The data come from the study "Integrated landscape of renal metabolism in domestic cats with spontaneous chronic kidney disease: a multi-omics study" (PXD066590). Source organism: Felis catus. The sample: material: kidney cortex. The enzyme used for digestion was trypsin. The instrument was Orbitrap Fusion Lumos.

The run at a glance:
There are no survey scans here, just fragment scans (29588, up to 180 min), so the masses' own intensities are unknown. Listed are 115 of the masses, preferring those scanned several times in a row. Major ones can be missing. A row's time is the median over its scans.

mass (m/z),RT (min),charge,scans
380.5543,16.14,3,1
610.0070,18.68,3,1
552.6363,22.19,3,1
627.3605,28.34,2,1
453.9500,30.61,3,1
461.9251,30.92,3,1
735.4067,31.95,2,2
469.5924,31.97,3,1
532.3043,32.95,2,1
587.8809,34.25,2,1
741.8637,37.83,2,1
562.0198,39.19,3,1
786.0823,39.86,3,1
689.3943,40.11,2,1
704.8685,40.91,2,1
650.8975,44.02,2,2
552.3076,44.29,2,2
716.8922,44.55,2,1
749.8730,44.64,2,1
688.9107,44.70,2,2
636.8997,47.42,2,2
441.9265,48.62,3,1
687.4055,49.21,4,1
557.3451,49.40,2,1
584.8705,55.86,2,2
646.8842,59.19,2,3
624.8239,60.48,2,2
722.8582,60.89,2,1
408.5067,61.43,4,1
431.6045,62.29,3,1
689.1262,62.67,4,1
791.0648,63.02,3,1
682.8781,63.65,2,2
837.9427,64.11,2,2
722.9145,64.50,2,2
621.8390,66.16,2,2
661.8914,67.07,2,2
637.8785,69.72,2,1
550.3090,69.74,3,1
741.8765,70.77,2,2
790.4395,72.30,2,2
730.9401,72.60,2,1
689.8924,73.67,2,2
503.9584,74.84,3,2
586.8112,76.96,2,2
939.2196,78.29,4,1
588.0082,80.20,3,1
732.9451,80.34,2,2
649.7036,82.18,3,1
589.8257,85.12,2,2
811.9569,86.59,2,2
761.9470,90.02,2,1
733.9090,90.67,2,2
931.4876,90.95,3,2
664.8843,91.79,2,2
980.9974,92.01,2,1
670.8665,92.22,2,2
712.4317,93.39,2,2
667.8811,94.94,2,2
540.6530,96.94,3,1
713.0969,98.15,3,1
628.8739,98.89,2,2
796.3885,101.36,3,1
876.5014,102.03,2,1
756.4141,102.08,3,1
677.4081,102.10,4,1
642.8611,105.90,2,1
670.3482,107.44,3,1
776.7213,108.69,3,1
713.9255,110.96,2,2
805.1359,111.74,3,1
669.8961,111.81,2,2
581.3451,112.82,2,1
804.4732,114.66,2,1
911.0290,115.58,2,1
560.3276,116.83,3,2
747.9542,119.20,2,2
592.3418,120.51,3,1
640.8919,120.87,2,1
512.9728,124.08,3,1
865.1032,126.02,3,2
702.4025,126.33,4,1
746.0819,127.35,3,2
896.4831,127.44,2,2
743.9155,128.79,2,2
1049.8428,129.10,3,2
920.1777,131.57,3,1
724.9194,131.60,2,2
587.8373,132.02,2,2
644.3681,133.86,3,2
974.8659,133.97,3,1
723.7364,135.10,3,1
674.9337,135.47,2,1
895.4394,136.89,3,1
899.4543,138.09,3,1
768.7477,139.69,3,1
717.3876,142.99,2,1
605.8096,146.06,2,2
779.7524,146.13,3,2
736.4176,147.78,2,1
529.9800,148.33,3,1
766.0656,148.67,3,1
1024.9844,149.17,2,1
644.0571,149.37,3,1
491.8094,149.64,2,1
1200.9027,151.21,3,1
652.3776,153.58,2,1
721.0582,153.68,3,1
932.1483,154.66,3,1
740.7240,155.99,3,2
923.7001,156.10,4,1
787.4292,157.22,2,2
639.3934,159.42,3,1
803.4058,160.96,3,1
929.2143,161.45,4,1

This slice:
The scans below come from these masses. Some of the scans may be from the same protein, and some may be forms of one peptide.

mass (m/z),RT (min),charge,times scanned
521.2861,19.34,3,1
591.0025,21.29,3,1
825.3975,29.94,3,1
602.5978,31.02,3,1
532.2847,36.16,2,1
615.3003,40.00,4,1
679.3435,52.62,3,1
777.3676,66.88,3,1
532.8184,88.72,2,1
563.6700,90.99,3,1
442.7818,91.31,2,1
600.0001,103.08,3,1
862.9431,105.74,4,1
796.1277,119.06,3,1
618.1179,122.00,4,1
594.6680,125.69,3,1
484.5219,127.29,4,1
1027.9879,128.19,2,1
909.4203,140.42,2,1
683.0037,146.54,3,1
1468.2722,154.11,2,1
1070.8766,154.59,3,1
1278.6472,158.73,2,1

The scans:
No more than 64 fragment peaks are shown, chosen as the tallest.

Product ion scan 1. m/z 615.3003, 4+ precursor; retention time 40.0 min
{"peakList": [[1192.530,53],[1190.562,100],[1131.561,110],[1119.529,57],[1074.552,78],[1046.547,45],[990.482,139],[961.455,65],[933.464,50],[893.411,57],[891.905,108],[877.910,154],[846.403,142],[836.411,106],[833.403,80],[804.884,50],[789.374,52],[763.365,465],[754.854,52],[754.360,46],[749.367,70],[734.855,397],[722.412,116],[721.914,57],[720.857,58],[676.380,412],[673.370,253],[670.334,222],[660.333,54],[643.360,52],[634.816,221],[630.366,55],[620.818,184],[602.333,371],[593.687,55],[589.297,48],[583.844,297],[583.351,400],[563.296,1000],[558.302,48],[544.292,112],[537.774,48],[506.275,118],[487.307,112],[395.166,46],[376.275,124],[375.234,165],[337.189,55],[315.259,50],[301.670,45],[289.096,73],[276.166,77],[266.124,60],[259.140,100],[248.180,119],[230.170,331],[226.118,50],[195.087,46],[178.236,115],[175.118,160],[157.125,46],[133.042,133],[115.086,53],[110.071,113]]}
Top hit: K(tmt)EDAC(cam)QLGHAEGPC(cam)LGMVTR (fairly confident, 95%) or (tmt)-KEDAC(cam)QLGHAEGPC(cam)LGMVTR (doubtful, 5%)
The doubt is over which residue is modified.
Source protein: Protein AMBP (AMBP, E1CJT2)
What each peak is, assuming the first: 175.118 = y1; 276.166 = y2; 375.234 = y3; 506.275 = y4; 563.296 = y5; 676.380 = y6; 836.411 = y7; 933.464 = y8; 990.482 = y9; 1119.529 = y10; 1190.562 = y11; 749.367 = y14^2; 893.411 = y16^2; 487.307 = b2; 602.333 = b3; 301.670 = b3^2; 673.370 = b4; 337.189 = b4^2; 833.403 = b5; 961.455 = b6; 1074.552 = b7; 537.774 = b7^2; 1131.561 = b8; 634.816 = b9^2; 670.334 = b10^2; 734.855 = b11^2; 763.365 = b12^2; 891.905 = b14^2; 259.140 = y2-NH3; 804.884 = y15-NH3^2; 754.360 = b12-H2O^2; 754.854 = b12-NH3^2; 1046.547 = a7; 195.087 = int GH; 266.124 = int GHA; 289.096 = int C(cam)Q; 395.166 = int GHAE; 110.071 = imm H; 133.042 = imm C(cam); 230.170 = tag ion

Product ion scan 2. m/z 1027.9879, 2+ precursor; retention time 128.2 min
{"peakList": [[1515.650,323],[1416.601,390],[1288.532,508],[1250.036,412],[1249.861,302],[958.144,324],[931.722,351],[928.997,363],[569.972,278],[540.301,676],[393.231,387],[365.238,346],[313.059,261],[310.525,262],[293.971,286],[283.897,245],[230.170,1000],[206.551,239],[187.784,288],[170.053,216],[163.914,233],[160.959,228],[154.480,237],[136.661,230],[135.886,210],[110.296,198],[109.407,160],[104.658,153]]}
Top hit: (tmt)-YFVQGMGYMPSASMTR (fairly confident, 90%)
Source protein: N-myc downstream-regulated gene 1 protein (NDRG1, A0ABI7WCY6)
What each peak is: 1288.532 = y12; 1416.601 = y13; 1515.650 = y14; 393.231 = b1; 540.301 = b2; 365.238 = a1; 230.170 = tag ion

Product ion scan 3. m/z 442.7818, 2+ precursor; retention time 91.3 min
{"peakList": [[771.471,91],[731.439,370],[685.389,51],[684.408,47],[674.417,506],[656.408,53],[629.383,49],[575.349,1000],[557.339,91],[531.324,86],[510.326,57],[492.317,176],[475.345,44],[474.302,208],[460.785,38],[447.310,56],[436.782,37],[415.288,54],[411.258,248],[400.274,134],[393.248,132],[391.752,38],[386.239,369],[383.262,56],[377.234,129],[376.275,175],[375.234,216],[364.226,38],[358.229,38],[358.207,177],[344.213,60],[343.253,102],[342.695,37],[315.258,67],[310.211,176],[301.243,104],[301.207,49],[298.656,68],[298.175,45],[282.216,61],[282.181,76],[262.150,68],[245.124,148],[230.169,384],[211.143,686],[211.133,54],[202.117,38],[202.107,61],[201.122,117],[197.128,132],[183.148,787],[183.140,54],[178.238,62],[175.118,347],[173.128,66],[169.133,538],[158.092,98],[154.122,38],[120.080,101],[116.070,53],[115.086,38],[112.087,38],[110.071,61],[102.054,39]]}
Top hit: unidentified

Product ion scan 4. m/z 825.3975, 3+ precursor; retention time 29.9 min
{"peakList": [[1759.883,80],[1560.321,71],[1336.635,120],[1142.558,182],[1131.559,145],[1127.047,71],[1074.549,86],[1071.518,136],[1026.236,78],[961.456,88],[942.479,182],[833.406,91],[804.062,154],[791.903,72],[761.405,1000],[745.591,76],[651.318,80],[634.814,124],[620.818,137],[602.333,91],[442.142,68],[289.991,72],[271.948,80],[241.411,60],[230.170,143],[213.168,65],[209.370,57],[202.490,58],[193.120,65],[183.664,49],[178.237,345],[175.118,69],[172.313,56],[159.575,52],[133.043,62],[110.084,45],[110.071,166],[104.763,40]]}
Against scan 1, the neutral mass is about 16.00 Da heavier. Shared peaks include that scan's b3, b5, b6, b7, b8, b9^2 and y1.
Top hit: K(tmt)EDAC(cam)QLGHAEGPC(cam)LGM(ox)VTR (tentative, 55%) or (tmt)-KEDAC(cam)QLGHAEGPC(cam)LGM(ox)VTR (doubtful, 30%)
The doubt is over which residue is modified.
Source protein: Protein AMBP (AMBP, E1CJT2)
What each peak is, assuming the first: 175.118 = y1; 602.333 = b3; 833.406 = b5; 961.456 = b6; 1074.549 = b7; 1131.559 = b8; 634.814 = b9^2; 942.479 = y9-CH4SO; 1071.518 = y10-CH4SO; 1142.558 = y11-CH4SO; 1336.635 = y13-CH4SO; 804.062 = p-CH4SO^3; 110.071 = imm H; 133.043 = imm C(cam); 230.170 = tag ion

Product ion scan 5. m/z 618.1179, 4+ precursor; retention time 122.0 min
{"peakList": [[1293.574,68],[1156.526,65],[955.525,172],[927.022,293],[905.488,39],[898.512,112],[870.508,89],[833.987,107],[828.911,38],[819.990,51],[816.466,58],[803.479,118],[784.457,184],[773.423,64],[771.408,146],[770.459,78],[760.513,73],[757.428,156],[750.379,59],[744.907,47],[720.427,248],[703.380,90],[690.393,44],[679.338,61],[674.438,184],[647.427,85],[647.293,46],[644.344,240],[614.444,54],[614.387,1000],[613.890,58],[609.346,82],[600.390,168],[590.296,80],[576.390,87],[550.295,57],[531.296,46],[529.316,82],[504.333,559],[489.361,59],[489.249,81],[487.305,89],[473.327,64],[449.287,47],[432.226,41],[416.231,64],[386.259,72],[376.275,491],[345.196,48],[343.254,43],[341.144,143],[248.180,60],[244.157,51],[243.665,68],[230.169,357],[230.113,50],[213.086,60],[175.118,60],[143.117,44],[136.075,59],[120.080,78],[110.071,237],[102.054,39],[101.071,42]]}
Top hit: (tmt)-DAIDLIK(tmt)PDQVEGIQK(tmt) (confident, 99%)
Source protein: Ribosome receptor lysine/proline rich domain-containing protein (KTN1, A0ABI7YP03)
What each peak is: 376.275 = y1; 504.333 = y2; 674.438 = y4; 803.479 = y5; 345.196 = b1; 416.231 = b2; 529.316 = b3; 644.344 = b4; 757.428 = b5; 870.508 = b6; 614.387 = b7^2; 720.427 = b9^2; 784.457 = b10^2; 833.987 = b11^2; 898.512 = b12^2; 927.022 = b13^2; 487.305 = y2-NH3; 244.157 = y2-NH3^2; 600.390 = y3-NH3; 213.086 = int PD; 341.144 = int PDQ; 101.071 = imm Q; 102.054 = imm E; 230.169 = tag ion
Likely interfering peptide: (tmt)-SGDTLLLLHHGDFSAEEVFR (4+), giving 175.118 = y1; 489.249 = b3; 550.295 = y4; 590.296 = b4; 679.338 = y5; 703.380 = b5; 750.379 = y6; 816.466 = b6; 1156.526 = y10; 1293.574 = y11

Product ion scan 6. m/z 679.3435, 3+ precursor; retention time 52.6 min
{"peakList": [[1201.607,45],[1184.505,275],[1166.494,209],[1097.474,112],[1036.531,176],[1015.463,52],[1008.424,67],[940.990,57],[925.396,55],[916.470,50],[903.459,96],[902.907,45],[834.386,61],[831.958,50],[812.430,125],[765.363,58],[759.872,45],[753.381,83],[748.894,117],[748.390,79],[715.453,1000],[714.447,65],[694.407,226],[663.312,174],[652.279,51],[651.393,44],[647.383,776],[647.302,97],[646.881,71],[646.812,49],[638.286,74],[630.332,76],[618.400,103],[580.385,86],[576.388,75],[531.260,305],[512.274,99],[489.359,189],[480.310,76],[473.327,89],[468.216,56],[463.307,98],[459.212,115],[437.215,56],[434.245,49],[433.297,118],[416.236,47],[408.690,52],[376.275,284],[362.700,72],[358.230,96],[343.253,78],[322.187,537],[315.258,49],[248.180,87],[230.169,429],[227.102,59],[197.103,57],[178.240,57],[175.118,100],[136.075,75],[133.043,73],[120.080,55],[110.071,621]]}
Top hit: (tmt)-GEN(deam)FSC(cam)TASHPELK(tmt) (confident, 99%)
Source protein: IgA constant region (A0A291NGR8)
What each peak is: 376.275 = y1; 489.359 = y2; 618.400 = y3; 715.453 = y4; 358.230 = y4^2; 753.381 = y11^2; 416.236 = b2; 531.260 = b3; 765.363 = b5; 925.396 = b6; 1097.474 = b8; 1184.505 = b9; 1008.424 = b7-H2O; 1166.494 = b9-H2O; 652.279 = b10-H2O^2; 227.102 = int PE; 110.071 = imm H; 120.080 = imm F; 133.043 = imm C(cam); 230.169 = tag ion

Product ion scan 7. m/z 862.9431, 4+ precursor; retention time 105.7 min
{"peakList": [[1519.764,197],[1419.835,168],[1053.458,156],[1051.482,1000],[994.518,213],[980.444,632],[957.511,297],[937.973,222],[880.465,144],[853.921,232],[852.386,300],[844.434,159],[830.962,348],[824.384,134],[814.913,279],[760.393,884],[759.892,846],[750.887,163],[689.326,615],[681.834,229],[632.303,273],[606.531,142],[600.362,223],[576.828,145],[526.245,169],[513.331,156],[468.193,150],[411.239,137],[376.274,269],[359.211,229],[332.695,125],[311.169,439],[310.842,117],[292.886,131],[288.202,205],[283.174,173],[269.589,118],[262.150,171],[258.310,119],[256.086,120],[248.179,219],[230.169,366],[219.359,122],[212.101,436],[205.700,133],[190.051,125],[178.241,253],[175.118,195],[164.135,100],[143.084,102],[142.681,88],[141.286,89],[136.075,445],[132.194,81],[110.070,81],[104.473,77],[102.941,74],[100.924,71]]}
Top hit: (tmt)-DTGEGYQAPNVVLDIQPGGNHVIEDSHK(tmt) picked at isotope +1 (fairly confident, 95%)
Source protein: Prolyl endopeptidase (PREPL, A0ABI7XZ25)
What each peak is: 376.274 = y1; 513.331 = y2; 600.362 = y3; 844.434 = y5; 957.511 = y6; 759.892 = y12^2; 880.465 = y14^2; 937.973 = y15^2; 994.518 = y16^2; 632.303 = b4; 689.326 = b5; 852.386 = b6; 980.444 = b7; 1051.482 = b8; 750.887 = y12-H2O^2; 814.913 = y13-H2O^2; 212.101 = int PN; 311.169 = int PNV; 110.070 = imm H; 136.075 = imm Y; 230.169 = tag ion; 760.393 = y12^2 iso1

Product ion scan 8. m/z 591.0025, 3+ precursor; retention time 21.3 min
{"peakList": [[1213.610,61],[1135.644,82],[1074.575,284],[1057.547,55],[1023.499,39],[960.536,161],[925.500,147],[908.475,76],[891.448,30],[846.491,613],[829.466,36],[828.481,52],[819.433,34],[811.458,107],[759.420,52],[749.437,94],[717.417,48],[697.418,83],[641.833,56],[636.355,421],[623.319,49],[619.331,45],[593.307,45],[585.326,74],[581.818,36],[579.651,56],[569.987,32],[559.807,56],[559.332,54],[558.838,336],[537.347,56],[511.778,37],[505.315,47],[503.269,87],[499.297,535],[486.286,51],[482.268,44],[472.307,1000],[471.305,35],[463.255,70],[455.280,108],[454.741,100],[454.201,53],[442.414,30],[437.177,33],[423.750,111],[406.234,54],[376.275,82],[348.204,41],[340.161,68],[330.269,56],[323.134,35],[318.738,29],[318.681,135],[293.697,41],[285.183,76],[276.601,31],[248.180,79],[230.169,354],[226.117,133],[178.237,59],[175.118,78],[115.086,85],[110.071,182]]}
Top hit: K(tmt)NPQNNPIHPNLR (leaning, 80%) or (tmt)-KNPQNNPIHPNLR (doubtful, 20%)
The doubt is over which residue is modified.
Source protein: Aminopeptidase N (ANPEP, P79171)
What each peak is, assuming the first: 175.118 = y1; 499.297 = y4; 636.355 = y5; 318.681 = y5^2; 749.437 = y6; 846.491 = y7; 423.750 = y7^2; 960.536 = y8; 1074.575 = y9; 472.307 = b2; 285.183 = b3^2; 697.418 = b4; 811.458 = b5; 406.234 = b5^2; 925.500 = b6; 463.255 = b6^2; 511.778 = b7^2; 1135.644 = b8; 482.268 = y4-NH3; 619.331 = y5-NH3; 829.466 = y7-NH3; 1057.547 = y9-NH3; 593.307 = y10-NH3^2; 641.833 = y11-NH3^2; 455.280 = b2-NH3; 908.475 = b6-NH3; 454.741 = b6-NH3^2; 503.269 = b7-NH3^2; 559.807 = b8-NH3^2; 330.269 = a1; 585.326 = p-NH3^3; 226.117 = int PQ; 340.161 = int NPQ; 348.204 = int PIH; 454.201 = int NPQN; 110.071 = imm H; 230.169 = tag ion

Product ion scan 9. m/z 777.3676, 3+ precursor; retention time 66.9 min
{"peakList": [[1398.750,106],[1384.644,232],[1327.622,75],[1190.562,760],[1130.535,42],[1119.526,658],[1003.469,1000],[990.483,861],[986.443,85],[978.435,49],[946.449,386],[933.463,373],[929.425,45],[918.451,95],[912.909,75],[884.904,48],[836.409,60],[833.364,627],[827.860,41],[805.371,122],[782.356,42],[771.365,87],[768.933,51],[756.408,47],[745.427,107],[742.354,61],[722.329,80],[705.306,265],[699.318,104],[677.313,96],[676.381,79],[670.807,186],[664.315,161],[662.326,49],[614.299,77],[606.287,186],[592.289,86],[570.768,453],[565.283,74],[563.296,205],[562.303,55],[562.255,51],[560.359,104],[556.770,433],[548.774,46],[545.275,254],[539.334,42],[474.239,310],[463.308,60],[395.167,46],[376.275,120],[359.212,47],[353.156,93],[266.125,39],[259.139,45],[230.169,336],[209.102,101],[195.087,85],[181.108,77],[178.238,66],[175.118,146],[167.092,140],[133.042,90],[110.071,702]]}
Against scan 1, the neutral mass is about 128.09 Da lighter. Shared peaks include scan 1's y1, y5, y6, y7, y8, y9, y10 and y11. Moved by the same mass: that scan's b2 to 359.212 (b1 here), b3 to 474.239 (b2 here), b4 to 545.275 (b3 here), b5 to 705.306 (b4 here), b6 to 833.364 (b5 here).
Top hit: (tmt)-EDAC(cam)QLGHAEGPC(cam)LGMVTR (confident, 99%)
Source protein: Protein AMBP (AMBP, E1CJT2)
What each peak is: 175.118 = y1; 563.296 = y5; 676.381 = y6; 836.409 = y7; 933.463 = y8; 990.483 = y9; 1119.526 = y10; 1190.562 = y11; 1327.622 = y12; 664.315 = y12^2; 1384.644 = y13; 986.443 = y18^2; 359.212 = b1; 474.239 = b2; 545.275 = b3; 705.306 = b4; 833.364 = b5; 946.449 = b6; 1003.469 = b7; 570.768 = b8^2; 606.287 = b9^2; 670.807 = b10^2; 699.318 = b11^2; 827.860 = b13^2; 912.909 = b15^2; 978.435 = b16^2; 259.139 = y2-NH3; 884.904 = y16-NH3^2; 929.425 = b6-NH3; 562.255 = b8-NH3^2; 677.313 = a4; 805.371 = a5; 918.451 = a6; 771.365 = p-H2O^3; 167.092 = int GH-CO; 181.108 = int HA-CO; 195.087 = int GH; 209.102 = int HA; 266.125 = int GHA; 395.167 = int GHAE; 110.071 = imm H; 133.042 = imm C(cam); 230.169 = tag ion

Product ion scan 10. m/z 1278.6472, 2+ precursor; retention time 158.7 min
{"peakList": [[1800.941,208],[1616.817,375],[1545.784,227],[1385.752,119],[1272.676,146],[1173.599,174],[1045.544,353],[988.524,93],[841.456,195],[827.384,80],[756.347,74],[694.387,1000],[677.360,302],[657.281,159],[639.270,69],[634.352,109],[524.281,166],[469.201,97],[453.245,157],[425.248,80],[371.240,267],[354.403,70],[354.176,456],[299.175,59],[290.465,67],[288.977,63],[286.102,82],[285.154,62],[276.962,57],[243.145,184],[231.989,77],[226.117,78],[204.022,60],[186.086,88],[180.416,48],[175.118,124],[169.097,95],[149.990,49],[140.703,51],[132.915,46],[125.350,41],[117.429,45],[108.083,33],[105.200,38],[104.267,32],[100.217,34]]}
Top hit: TSDPAGQVAIAC(cam)LVQGFFPPEPVR (confident, 99%)
Source protein: IgA constant region (A0A291NGR8)
What each peak is: 175.118 = y1; 371.240 = y3; 694.387 = y6; 841.456 = y7; 988.524 = y8; 1045.544 = y9; 1173.599 = y10; 1272.676 = y11; 1385.752 = y12; 1545.784 = y13; 1616.817 = y14; 1800.941 = y16; 657.281 = b7; 756.347 = b8; 827.384 = b9; 677.360 = y6-NH3; 286.102 = b3-H2O; 639.270 = b7-H2O; 169.097 = int PA; 186.086 = int GQ; 226.117 = int PAG; 285.154 = int GQV; 354.176 = int PAGQ; 453.245 = int PAGQV; 524.281 = int PAGQVA

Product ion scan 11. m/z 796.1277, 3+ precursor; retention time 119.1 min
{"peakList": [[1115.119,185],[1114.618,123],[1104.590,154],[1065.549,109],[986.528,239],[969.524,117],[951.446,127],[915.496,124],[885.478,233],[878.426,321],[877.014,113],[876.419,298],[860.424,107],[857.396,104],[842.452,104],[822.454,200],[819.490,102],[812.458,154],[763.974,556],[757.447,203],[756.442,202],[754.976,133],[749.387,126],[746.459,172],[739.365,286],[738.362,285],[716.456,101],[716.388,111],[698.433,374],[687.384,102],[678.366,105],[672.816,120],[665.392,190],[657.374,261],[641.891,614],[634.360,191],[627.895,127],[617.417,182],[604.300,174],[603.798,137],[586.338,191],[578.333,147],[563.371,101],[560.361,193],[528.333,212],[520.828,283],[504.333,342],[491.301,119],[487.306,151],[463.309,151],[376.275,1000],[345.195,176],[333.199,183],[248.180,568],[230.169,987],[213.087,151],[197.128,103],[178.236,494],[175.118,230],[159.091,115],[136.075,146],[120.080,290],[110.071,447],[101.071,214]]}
Top hit: (tmt)-DIK(tmt)PQLELIEDEEK(tmt) (confident, 99%)
Source protein: Microtubule associated protein 1B (MAP1B, A0ABI7Y8G7)
What each peak is: 376.275 = y1; 634.360 = y3; 749.387 = y4; 878.426 = y5; 1104.590 = y7; 345.195 = b1; 520.828 = b5^2; 641.891 = b7^2; 698.433 = b8^2; 754.976 = b9^2; 819.490 = b10^2; 877.014 = b11^2; 487.306 = y2-H2O; 860.424 = y5-H2O; 746.459 = b9-NH3^2; 101.071 = imm Q; 230.169 = tag ion

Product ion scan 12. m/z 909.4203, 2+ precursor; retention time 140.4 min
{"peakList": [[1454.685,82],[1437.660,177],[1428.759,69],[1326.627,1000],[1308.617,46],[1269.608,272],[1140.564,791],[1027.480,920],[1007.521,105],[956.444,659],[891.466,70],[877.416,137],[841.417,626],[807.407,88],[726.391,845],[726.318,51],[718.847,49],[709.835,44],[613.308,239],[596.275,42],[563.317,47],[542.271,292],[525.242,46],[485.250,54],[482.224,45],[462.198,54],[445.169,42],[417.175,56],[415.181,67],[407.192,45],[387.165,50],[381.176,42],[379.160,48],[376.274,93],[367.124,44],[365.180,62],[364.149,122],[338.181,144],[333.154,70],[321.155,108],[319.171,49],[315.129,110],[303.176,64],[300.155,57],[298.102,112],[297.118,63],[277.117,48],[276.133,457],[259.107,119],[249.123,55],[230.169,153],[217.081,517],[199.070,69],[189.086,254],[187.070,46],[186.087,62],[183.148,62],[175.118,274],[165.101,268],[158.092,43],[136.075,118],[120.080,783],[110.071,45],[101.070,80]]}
Top hit: SEFQGELADDLAGFYR (confident, 99%)
Source protein: Aminopeptidase N (ANPEP, P79171)
What each peak is: 175.118 = y1; 338.181 = y2; 485.250 = y3; 542.271 = y4; 613.308 = y5; 726.391 = y6; 841.417 = y7; 956.444 = y8; 1027.480 = y9; 1140.564 = y10; 1269.608 = y11; 1326.627 = y12; 1454.685 = y13; 217.081 = b2; 364.149 = b3; 158.092 = y1-NH3; 321.155 = y2-NH3; 525.242 = y4-NH3; 596.275 = y5-NH3; 1308.617 = y12-H2O; 1437.660 = y13-NH3; 718.847 = y13-H2O^2; 199.070 = b2-H2O; 189.086 = a2; 186.087 = int QG; 187.070 = int GE; 249.123 = int EF-CO; 259.107 = int EF-H2O; 276.133 = int FQ; 277.117 = int EF; 297.118 = int QGE-H2O; 300.155 = int GEL; 315.129 = int QGE; 333.154 = int FQG; 415.181 = int LADD; 462.198 = int EFQG; 101.070 = imm Q; 120.080 = imm F; 136.075 = imm Y

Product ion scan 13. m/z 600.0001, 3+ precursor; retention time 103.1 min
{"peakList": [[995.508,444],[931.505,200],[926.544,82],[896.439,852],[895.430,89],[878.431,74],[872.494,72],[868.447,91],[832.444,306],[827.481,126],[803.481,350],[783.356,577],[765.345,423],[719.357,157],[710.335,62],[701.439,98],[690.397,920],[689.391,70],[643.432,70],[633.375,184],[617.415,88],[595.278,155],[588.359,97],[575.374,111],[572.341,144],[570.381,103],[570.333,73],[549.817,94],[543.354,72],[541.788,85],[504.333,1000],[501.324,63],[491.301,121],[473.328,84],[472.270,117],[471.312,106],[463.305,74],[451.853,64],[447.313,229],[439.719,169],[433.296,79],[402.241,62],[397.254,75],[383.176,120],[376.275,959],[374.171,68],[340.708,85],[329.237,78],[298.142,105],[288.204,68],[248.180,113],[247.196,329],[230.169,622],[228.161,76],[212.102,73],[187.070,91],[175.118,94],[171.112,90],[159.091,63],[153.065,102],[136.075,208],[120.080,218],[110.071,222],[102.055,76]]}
Top hit: (tmt)-MSM(ox)STLVLGEGAK(tmt) (tentative, 55%) or (tmt)-M(ox)SMSTLVLGEGAK(tmt) (tentative, 40%)
The doubt is over which residue is modified.
Source protein: Protein AMBP (AMBP, E1CJT2)
What each peak is, assuming the first: 376.275 = y1; 447.313 = y2; 504.333 = y3; 633.375 = y4; 690.397 = y5; 803.481 = y6; 402.241 = y6^2; 595.278 = b3; 783.356 = b5; 896.439 = b6; 995.508 = b7; 719.357 = b5-CH4SO; 765.345 = b5-H2O; 832.444 = b6-CH4SO; 878.431 = b6-H2O; 931.505 = b7-CH4SO; 868.447 = a6; 171.112 = int LG; 187.070 = int GE; 102.055 = imm E; 230.169 = tag ion

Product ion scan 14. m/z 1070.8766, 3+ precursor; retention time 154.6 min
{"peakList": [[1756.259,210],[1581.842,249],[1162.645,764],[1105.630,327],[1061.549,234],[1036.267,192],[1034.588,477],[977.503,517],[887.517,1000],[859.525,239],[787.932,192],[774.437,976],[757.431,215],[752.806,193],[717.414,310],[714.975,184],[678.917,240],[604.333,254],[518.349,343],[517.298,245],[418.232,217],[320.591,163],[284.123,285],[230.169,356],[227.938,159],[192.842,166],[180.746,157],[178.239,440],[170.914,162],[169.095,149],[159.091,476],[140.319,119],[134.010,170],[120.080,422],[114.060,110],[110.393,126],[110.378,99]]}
Top hit: unknown

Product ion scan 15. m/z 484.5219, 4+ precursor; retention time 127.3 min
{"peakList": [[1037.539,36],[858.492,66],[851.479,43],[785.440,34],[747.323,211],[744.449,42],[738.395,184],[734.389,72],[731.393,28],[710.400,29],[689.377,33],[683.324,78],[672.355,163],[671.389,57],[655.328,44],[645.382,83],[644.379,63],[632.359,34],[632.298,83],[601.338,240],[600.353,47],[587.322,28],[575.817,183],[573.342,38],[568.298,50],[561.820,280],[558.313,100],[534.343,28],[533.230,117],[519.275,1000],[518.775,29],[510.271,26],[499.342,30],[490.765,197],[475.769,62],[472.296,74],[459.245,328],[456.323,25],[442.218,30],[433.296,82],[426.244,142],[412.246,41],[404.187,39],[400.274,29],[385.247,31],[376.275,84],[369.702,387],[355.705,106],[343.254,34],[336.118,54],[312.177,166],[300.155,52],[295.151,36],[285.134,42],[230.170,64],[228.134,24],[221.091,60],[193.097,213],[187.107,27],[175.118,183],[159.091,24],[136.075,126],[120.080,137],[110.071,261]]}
Top hit: (tmt)-LEEHLEGIINVFHR (confident, 99%)
Source protein: EF-hand domain-containing protein (S100A12, A0ABI7X1Z7)
What each peak is: 175.118 = y1; 312.177 = y2; 459.245 = y3; 558.313 = y4; 672.355 = y5; 785.440 = y6; 343.254 = b1; 472.296 = b2; 601.338 = b3; 738.395 = b4; 369.702 = b4^2; 851.479 = b5; 426.244 = b5^2; 490.765 = b6^2; 1037.539 = b7; 519.275 = b7^2; 575.817 = b8^2; 632.359 = b9^2; 689.377 = b10^2; 295.151 = y2-NH3; 442.218 = y3-NH3; 655.328 = y5-NH3; 510.271 = b7-H2O^2; 573.342 = a3; 710.400 = a4; 228.134 = int IN; 285.134 = int FH; 300.155 = int LEG; 110.071 = imm H; 120.080 = imm F; 230.170 = tag ion

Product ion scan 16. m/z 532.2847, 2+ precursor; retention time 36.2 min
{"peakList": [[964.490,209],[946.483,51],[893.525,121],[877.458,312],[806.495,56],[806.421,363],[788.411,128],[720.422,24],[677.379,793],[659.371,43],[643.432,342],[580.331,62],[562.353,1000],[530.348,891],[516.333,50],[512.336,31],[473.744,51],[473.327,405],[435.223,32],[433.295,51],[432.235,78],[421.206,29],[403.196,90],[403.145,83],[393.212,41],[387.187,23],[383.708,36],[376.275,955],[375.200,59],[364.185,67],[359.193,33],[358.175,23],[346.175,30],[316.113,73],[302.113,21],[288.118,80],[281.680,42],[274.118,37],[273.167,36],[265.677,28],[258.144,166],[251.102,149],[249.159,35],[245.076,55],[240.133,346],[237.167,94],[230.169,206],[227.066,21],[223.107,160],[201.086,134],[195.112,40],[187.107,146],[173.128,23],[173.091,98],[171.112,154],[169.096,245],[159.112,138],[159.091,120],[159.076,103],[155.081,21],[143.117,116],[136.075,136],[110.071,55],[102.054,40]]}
Top hit: VSAEDWK(tmt) (confident, 99%)
Source protein: IgA constant region (A0A291NGR8)
What each peak is: 376.275 = y1; 562.353 = y2; 677.379 = y3; 806.421 = y4; 877.458 = y5; 964.490 = y6; 187.107 = b2; 258.144 = b3; 387.187 = b4; 659.371 = y3-H2O; 788.411 = y4-H2O; 946.483 = y6-H2O; 473.744 = y6-H2O^2; 169.096 = b2-H2O; 240.133 = b3-H2O; 159.112 = a2; 359.193 = a4; 159.076 = int SA; 173.091 = int AE-CO; 201.086 = int AE; 227.066 = int ED-H2O; 245.076 = int ED; 274.118 = int DW-CO; 288.118 = int SAE; 302.113 = int DW; 316.113 = int AED; 403.145 = int SAED; 102.054 = imm E; 159.091 = imm W; 230.169 = tag ion

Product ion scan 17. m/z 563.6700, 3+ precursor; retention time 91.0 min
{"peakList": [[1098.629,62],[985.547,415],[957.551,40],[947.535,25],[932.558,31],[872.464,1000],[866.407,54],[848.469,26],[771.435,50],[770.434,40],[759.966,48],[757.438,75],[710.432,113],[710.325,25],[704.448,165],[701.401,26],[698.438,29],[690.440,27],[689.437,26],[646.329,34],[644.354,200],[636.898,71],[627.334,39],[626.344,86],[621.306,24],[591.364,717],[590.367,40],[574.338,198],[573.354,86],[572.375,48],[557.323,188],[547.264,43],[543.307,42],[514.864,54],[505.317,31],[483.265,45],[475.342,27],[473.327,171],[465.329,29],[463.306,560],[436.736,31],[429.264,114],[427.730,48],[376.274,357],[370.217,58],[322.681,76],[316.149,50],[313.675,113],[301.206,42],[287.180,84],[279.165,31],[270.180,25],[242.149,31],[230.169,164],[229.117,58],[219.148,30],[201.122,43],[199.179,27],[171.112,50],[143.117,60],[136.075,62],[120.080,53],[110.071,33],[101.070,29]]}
Top hit: (tmt)-AQQSLDLIQSK(tmt) (confident, 99%)
Source protein: Ribosome receptor lysine/proline rich domain-containing protein (KTN1, A0ABI7YP03)
What each peak is: 376.274 = y1; 463.306 = y2; 591.364 = y3; 704.448 = y4; 932.558 = y6; 301.206 = b1; 429.264 = b2; 557.323 = b3; 644.354 = b4; 757.438 = b5; 872.464 = b6; 985.547 = b7; 1098.629 = b8; 573.354 = y3-H2O; 574.338 = y3-NH3; 287.180 = y3-H2O^2; 626.344 = b4-H2O; 957.551 = a7; 201.122 = int SL; 229.117 = int LD; 242.149 = int IQ; 316.149 = int SLD; 101.070 = imm Q; 230.169 = tag ion

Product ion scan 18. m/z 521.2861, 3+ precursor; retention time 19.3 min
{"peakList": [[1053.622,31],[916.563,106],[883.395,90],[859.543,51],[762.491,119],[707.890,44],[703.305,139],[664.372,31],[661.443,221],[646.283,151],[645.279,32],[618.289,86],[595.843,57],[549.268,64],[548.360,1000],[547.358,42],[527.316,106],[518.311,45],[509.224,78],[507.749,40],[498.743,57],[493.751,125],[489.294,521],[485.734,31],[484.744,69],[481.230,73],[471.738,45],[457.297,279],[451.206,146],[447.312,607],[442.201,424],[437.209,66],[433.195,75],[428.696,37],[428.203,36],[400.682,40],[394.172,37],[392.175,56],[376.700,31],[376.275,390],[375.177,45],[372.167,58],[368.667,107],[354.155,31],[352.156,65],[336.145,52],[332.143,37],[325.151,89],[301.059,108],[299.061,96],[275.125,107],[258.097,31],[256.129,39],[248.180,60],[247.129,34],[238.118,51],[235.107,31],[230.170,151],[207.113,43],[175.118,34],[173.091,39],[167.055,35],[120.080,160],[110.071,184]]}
Top hit: FSHHHGPTITAK(tmt) (confident, 99%)
Source protein: Protein AMBP (AMBP, E1CJT2)
What each peak is: 376.275 = y1; 447.312 = y2; 548.360 = y3; 661.443 = y4; 762.491 = y5; 859.543 = y6; 916.563 = y7; 1053.622 = y8; 527.316 = y8^2; 595.843 = y9^2; 664.372 = y10^2; 707.890 = y11^2; 235.107 = b2; 372.167 = b3; 509.224 = b4; 646.283 = b5; 703.305 = b6; 352.156 = b6^2; 400.682 = b7^2; 451.206 = b8^2; 507.749 = b9^2; 518.311 = y8-H2O^2; 354.155 = b3-H2O; 883.395 = b8-H2O; 442.201 = b8-H2O^2; 498.743 = b9-H2O^2; 549.268 = b10-H2O^2; 207.113 = a2; 481.230 = a4; 618.289 = a5; 173.091 = int TA; 238.118 = int GPT-H2O; 247.129 = int HH-CO; 256.129 = int GPT; 275.125 = int HH; 332.143 = int HHG; 110.071 = imm H; 120.080 = imm F; 230.170 = tag ion

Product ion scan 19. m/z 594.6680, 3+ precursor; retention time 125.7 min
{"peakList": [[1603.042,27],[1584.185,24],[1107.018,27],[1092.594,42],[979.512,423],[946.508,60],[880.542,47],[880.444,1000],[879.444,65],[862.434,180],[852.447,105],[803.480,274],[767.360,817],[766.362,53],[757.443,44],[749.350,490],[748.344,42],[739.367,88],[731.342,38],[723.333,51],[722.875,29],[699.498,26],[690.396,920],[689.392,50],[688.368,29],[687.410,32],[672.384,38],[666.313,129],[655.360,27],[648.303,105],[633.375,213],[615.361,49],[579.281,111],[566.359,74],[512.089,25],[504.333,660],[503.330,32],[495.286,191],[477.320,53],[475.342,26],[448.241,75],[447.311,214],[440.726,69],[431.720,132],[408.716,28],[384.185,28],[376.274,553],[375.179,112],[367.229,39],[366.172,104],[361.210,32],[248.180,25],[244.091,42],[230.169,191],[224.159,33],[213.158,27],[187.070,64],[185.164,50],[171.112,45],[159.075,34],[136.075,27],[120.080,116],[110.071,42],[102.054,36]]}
Top hit: (tmt)-MSMSTLVLGEGAK(tmt) (confident, 99%)
Source protein: Protein AMBP (AMBP, E1CJT2)
What each peak is: 376.274 = y1; 447.311 = y2; 224.159 = y2^2; 504.333 = y3; 633.375 = y4; 690.396 = y5; 803.480 = y6; 361.210 = b1; 448.241 = b2; 579.281 = b3; 666.313 = b4; 767.360 = b5; 880.444 = b6; 979.512 = b7; 1092.594 = b8; 615.361 = y4-H2O; 672.384 = y5-H2O; 648.303 = b4-H2O; 749.350 = b5-H2O; 862.434 = b6-H2O; 739.367 = a5; 852.447 = a6; 159.075 = int GE-CO; 171.112 = int LG; 185.164 = int LV-CO; 187.070 = int GE; 213.158 = int LV; 244.091 = int GEG; 102.054 = imm E; 230.169 = tag ion

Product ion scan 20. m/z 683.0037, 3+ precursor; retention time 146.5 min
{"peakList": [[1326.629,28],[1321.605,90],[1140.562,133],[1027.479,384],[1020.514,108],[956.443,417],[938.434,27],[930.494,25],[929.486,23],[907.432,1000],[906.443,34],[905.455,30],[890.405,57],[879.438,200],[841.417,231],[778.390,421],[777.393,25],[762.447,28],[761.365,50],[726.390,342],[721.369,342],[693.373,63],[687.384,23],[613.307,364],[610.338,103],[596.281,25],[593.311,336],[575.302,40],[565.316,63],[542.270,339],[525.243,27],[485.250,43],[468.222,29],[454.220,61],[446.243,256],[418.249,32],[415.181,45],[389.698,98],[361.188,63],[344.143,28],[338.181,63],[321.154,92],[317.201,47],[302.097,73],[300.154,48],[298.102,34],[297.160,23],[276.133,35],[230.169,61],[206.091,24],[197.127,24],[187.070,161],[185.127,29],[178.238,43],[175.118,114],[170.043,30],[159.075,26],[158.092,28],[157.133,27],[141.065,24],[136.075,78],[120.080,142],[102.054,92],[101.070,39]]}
Compared with scan 12, the neutral mass is about 229.16 Da heavier. Shared peaks include that scan's y4, y5, y6, y7, y8, y9, y10 and y12. Moved by the same mass: scan 12's b2 to 446.243, b3 to 593.311.
Top hit: (tmt)-SEFQGELADDLAGFYR (confident, 99%)
Source protein: Aminopeptidase N (ANPEP, P79171)
What each peak is: 175.118 = y1; 338.181 = y2; 485.250 = y3; 542.270 = y4; 613.307 = y5; 726.390 = y6; 841.417 = y7; 956.443 = y8; 1027.479 = y9; 1140.562 = y10; 1326.629 = y12; 317.201 = b1; 446.243 = b2; 593.311 = b3; 721.369 = b4; 778.390 = b5; 907.432 = b6; 1020.514 = b7; 1321.605 = b10; 158.092 = y1-NH3; 321.154 = y2-NH3; 468.222 = y3-NH3; 525.243 = y4-NH3; 596.281 = y5-NH3; 938.434 = y8-H2O; 575.302 = b3-H2O; 761.365 = b5-NH3; 890.405 = b6-NH3; 418.249 = a2; 565.316 = a3; 693.373 = a4; 879.438 = a6; 157.133 = int LA-CO; 159.075 = int GE-CO; 185.127 = int LA; 187.070 = int GE; 276.133 = int FQ; 300.154 = int GEL; 302.097 = int ADD; 344.143 = int DDL; 415.181 = int LADD; 101.070 = imm Q; 102.054 = imm E; 120.080 = imm F; 136.075 = imm Y; 230.169 = tag ion

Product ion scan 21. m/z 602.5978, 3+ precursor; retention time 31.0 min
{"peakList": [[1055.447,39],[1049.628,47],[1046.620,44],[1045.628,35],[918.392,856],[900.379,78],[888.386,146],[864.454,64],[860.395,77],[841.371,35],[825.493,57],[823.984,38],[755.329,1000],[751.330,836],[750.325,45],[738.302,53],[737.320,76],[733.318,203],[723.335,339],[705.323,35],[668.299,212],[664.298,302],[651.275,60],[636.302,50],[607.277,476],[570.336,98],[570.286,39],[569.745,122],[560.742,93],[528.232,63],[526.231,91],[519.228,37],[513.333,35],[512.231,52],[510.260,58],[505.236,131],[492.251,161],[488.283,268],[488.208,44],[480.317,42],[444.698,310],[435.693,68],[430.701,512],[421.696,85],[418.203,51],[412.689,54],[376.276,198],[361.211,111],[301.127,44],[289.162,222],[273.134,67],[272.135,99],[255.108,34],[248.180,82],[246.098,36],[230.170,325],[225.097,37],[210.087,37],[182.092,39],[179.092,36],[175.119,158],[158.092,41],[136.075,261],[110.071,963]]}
Top hit: (tmt)-MMN(deam)GSHYSYSENR (confident, 99%)
Source protein: DJ-1/PfpI domain-containing protein (PARK7, A0ABI7ZWL6)
What each peak is: 175.119 = y1; 289.162 = y2; 418.203 = y3; 505.236 = y4; 668.299 = y5; 755.329 = y6; 918.392 = y7; 1055.447 = y8; 528.232 = y8^2; 361.211 = b1; 492.251 = b2; 607.277 = b3; 664.298 = b4; 751.330 = b5; 888.386 = b6; 444.698 = b6^2; 526.231 = b7^2; 569.745 = b8^2; 651.275 = b9^2; 158.092 = y1-NH3; 272.135 = y2-NH3; 488.208 = y4-NH3; 737.320 = y6-H2O; 738.302 = y6-NH3; 900.379 = y7-H2O; 519.228 = y8-H2O^2; 733.318 = b5-H2O; 435.693 = b6-H2O^2; 560.742 = b8-H2O^2; 636.302 = a4; 723.335 = a5; 860.395 = a6; 225.097 = int SH; 273.134 = int HY-CO; 301.127 = int HY; 110.071 = imm H; 136.075 = imm Y; 230.170 = tag ion

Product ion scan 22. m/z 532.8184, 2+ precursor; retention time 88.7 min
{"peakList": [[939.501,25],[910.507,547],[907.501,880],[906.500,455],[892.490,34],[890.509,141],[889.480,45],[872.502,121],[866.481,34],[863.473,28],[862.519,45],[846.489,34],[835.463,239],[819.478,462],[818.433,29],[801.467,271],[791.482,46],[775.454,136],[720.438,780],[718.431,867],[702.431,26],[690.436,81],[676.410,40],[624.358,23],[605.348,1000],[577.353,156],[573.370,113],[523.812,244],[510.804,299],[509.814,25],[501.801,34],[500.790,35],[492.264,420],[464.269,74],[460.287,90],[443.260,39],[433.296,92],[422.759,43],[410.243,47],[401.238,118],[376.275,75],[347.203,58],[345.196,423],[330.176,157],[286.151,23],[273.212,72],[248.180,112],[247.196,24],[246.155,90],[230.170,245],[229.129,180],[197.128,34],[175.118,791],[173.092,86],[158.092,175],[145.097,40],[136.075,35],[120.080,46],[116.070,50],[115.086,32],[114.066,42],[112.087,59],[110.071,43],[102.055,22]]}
Top hit: (tmt)-DFLLTAR (confident, 99%)
Source protein: Large ribosomal subunit protein eL38 (RPL38, A0ABI8A8M0)
What each peak is: 175.118 = y1; 246.155 = y2; 347.203 = y3; 460.287 = y4; 573.370 = y5; 720.438 = y6; 345.196 = b1; 492.264 = b2; 605.348 = b3; 718.431 = b4; 819.478 = b5; 890.509 = b6; 158.092 = y1-NH3; 229.129 = y2-NH3; 330.176 = y3-NH3; 443.260 = y4-NH3; 702.431 = y6-H2O; 801.467 = b5-H2O; 872.502 = b6-H2O; 464.269 = a2; 577.353 = a3; 690.436 = a4; 791.482 = a5; 862.519 = a6; 523.812 = p-H2O^2; 145.097 = int TA-CO; 173.092 = int TA; 112.087 = imm R-NH3; 120.080 = imm F; 230.170 = tag ion

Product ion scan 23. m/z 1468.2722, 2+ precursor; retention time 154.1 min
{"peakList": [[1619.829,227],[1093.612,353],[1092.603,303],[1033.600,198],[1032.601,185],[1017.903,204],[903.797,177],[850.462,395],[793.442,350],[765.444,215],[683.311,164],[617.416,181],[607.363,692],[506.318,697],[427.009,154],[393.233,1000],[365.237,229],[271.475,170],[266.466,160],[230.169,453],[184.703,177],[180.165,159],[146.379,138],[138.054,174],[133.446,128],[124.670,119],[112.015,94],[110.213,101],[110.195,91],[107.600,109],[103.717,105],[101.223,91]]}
Top hit: (tmt)-YLTWGPLQEPDQSVPTFATTSVLR (fairly confident, 90%)
Source protein: IgA constant region (A0A291NGR8)
What each peak is: 1092.603 = y10; 393.233 = b1; 506.318 = b2; 607.363 = b3; 793.442 = b4; 850.462 = b5; 365.237 = a1; 765.444 = a4; 230.169 = tag ion; 1093.612 = y10 iso1

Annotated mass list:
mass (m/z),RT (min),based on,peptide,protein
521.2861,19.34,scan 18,FSHHHGPTITAK(tmt),AMBP
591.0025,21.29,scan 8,K(tmt)NPQNNPIHPNLR (site uncertain),ANPEP
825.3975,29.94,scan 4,K(tmt)EDAC(cam)QLGHAEGPC(cam)LGM(ox)VTR (site uncertain),AMBP
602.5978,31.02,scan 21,(tmt)-MMN(deam)GSHYSYSENR,PARK7
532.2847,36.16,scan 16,VSAEDWK(tmt),IgA constant region (A0A291NGR8)
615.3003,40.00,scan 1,K(tmt)EDAC(cam)QLGHAEGPC(cam)LGMVTR (site uncertain),AMBP
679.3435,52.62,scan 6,(tmt)-GEN(deam)FSC(cam)TASHPELK(tmt),IgA constant region (A0A291NGR8)
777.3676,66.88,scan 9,(tmt)-EDAC(cam)QLGHAEGPC(cam)LGMVTR,AMBP
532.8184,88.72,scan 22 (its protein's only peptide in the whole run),(tmt)-DFLLTAR,RPL38 (rests on one peptide)
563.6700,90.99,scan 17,(tmt)-AQQSLDLIQSK(tmt),KTN1
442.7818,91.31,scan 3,unknown,-
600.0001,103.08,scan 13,(tmt)-MSM(ox)STLVLGEGAK(tmt) (site uncertain),AMBP
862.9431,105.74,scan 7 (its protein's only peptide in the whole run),(tmt)-DTGEGYQAPNVVLDIQPGGNHVIEDSHK(tmt) picked at isotope +1,PREPL (rests on one peptide)
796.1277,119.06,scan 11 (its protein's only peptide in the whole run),(tmt)-DIK(tmt)PQLELIEDEEK(tmt),MAP1B (rests on one peptide)
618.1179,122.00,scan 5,(tmt)-DAIDLIK(tmt)PDQVEGIQK(tmt),KTN1
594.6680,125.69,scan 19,(tmt)-MSMSTLVLGEGAK(tmt),AMBP
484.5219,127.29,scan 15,(tmt)-LEEHLEGIINVFHR,S100A12
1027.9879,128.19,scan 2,(tmt)-YFVQGMGYMPSASMTR,NDRG1
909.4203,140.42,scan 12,SEFQGELADDLAGFYR,ANPEP
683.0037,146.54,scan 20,(tmt)-SEFQGELADDLAGFYR,ANPEP
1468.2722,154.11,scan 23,(tmt)-YLTWGPLQEPDQSVPTFATTSVLR,IgA constant region (A0A291NGR8)
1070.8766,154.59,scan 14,unknown,-
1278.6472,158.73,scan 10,TSDPAGQVAIAC(cam)LVQGFFPPEPVR,IgA constant region (A0A291NGR8)

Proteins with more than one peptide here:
- Scans 1, 4, 9, 13, 18 and 19: 4 peptides of Protein AMBP (AMBP, E1CJT2). These scans cover residues 63-75, 138-149 and 227-246 of its 352 residues.
- Scans 5 and 17: 2 peptides of Ribosome receptor lysine/proline rich domain-containing protein (KTN1, A0ABI7YP03). These scans cover residues 250-265 and 1263-1273 of its 1330 residues.
- Scans 6, 10, 16 and 23: 4 peptides of IgA constant region (A0A291NGR8). These scans cover residues 56-79, 230-243 and 308-338 of its 385 residues.
- Scans 8, 12 and 20: 2 peptides of Aminopeptidase N (ANPEP, P79171). These scans cover residues 179-194 and 782-794 of its 967 residues.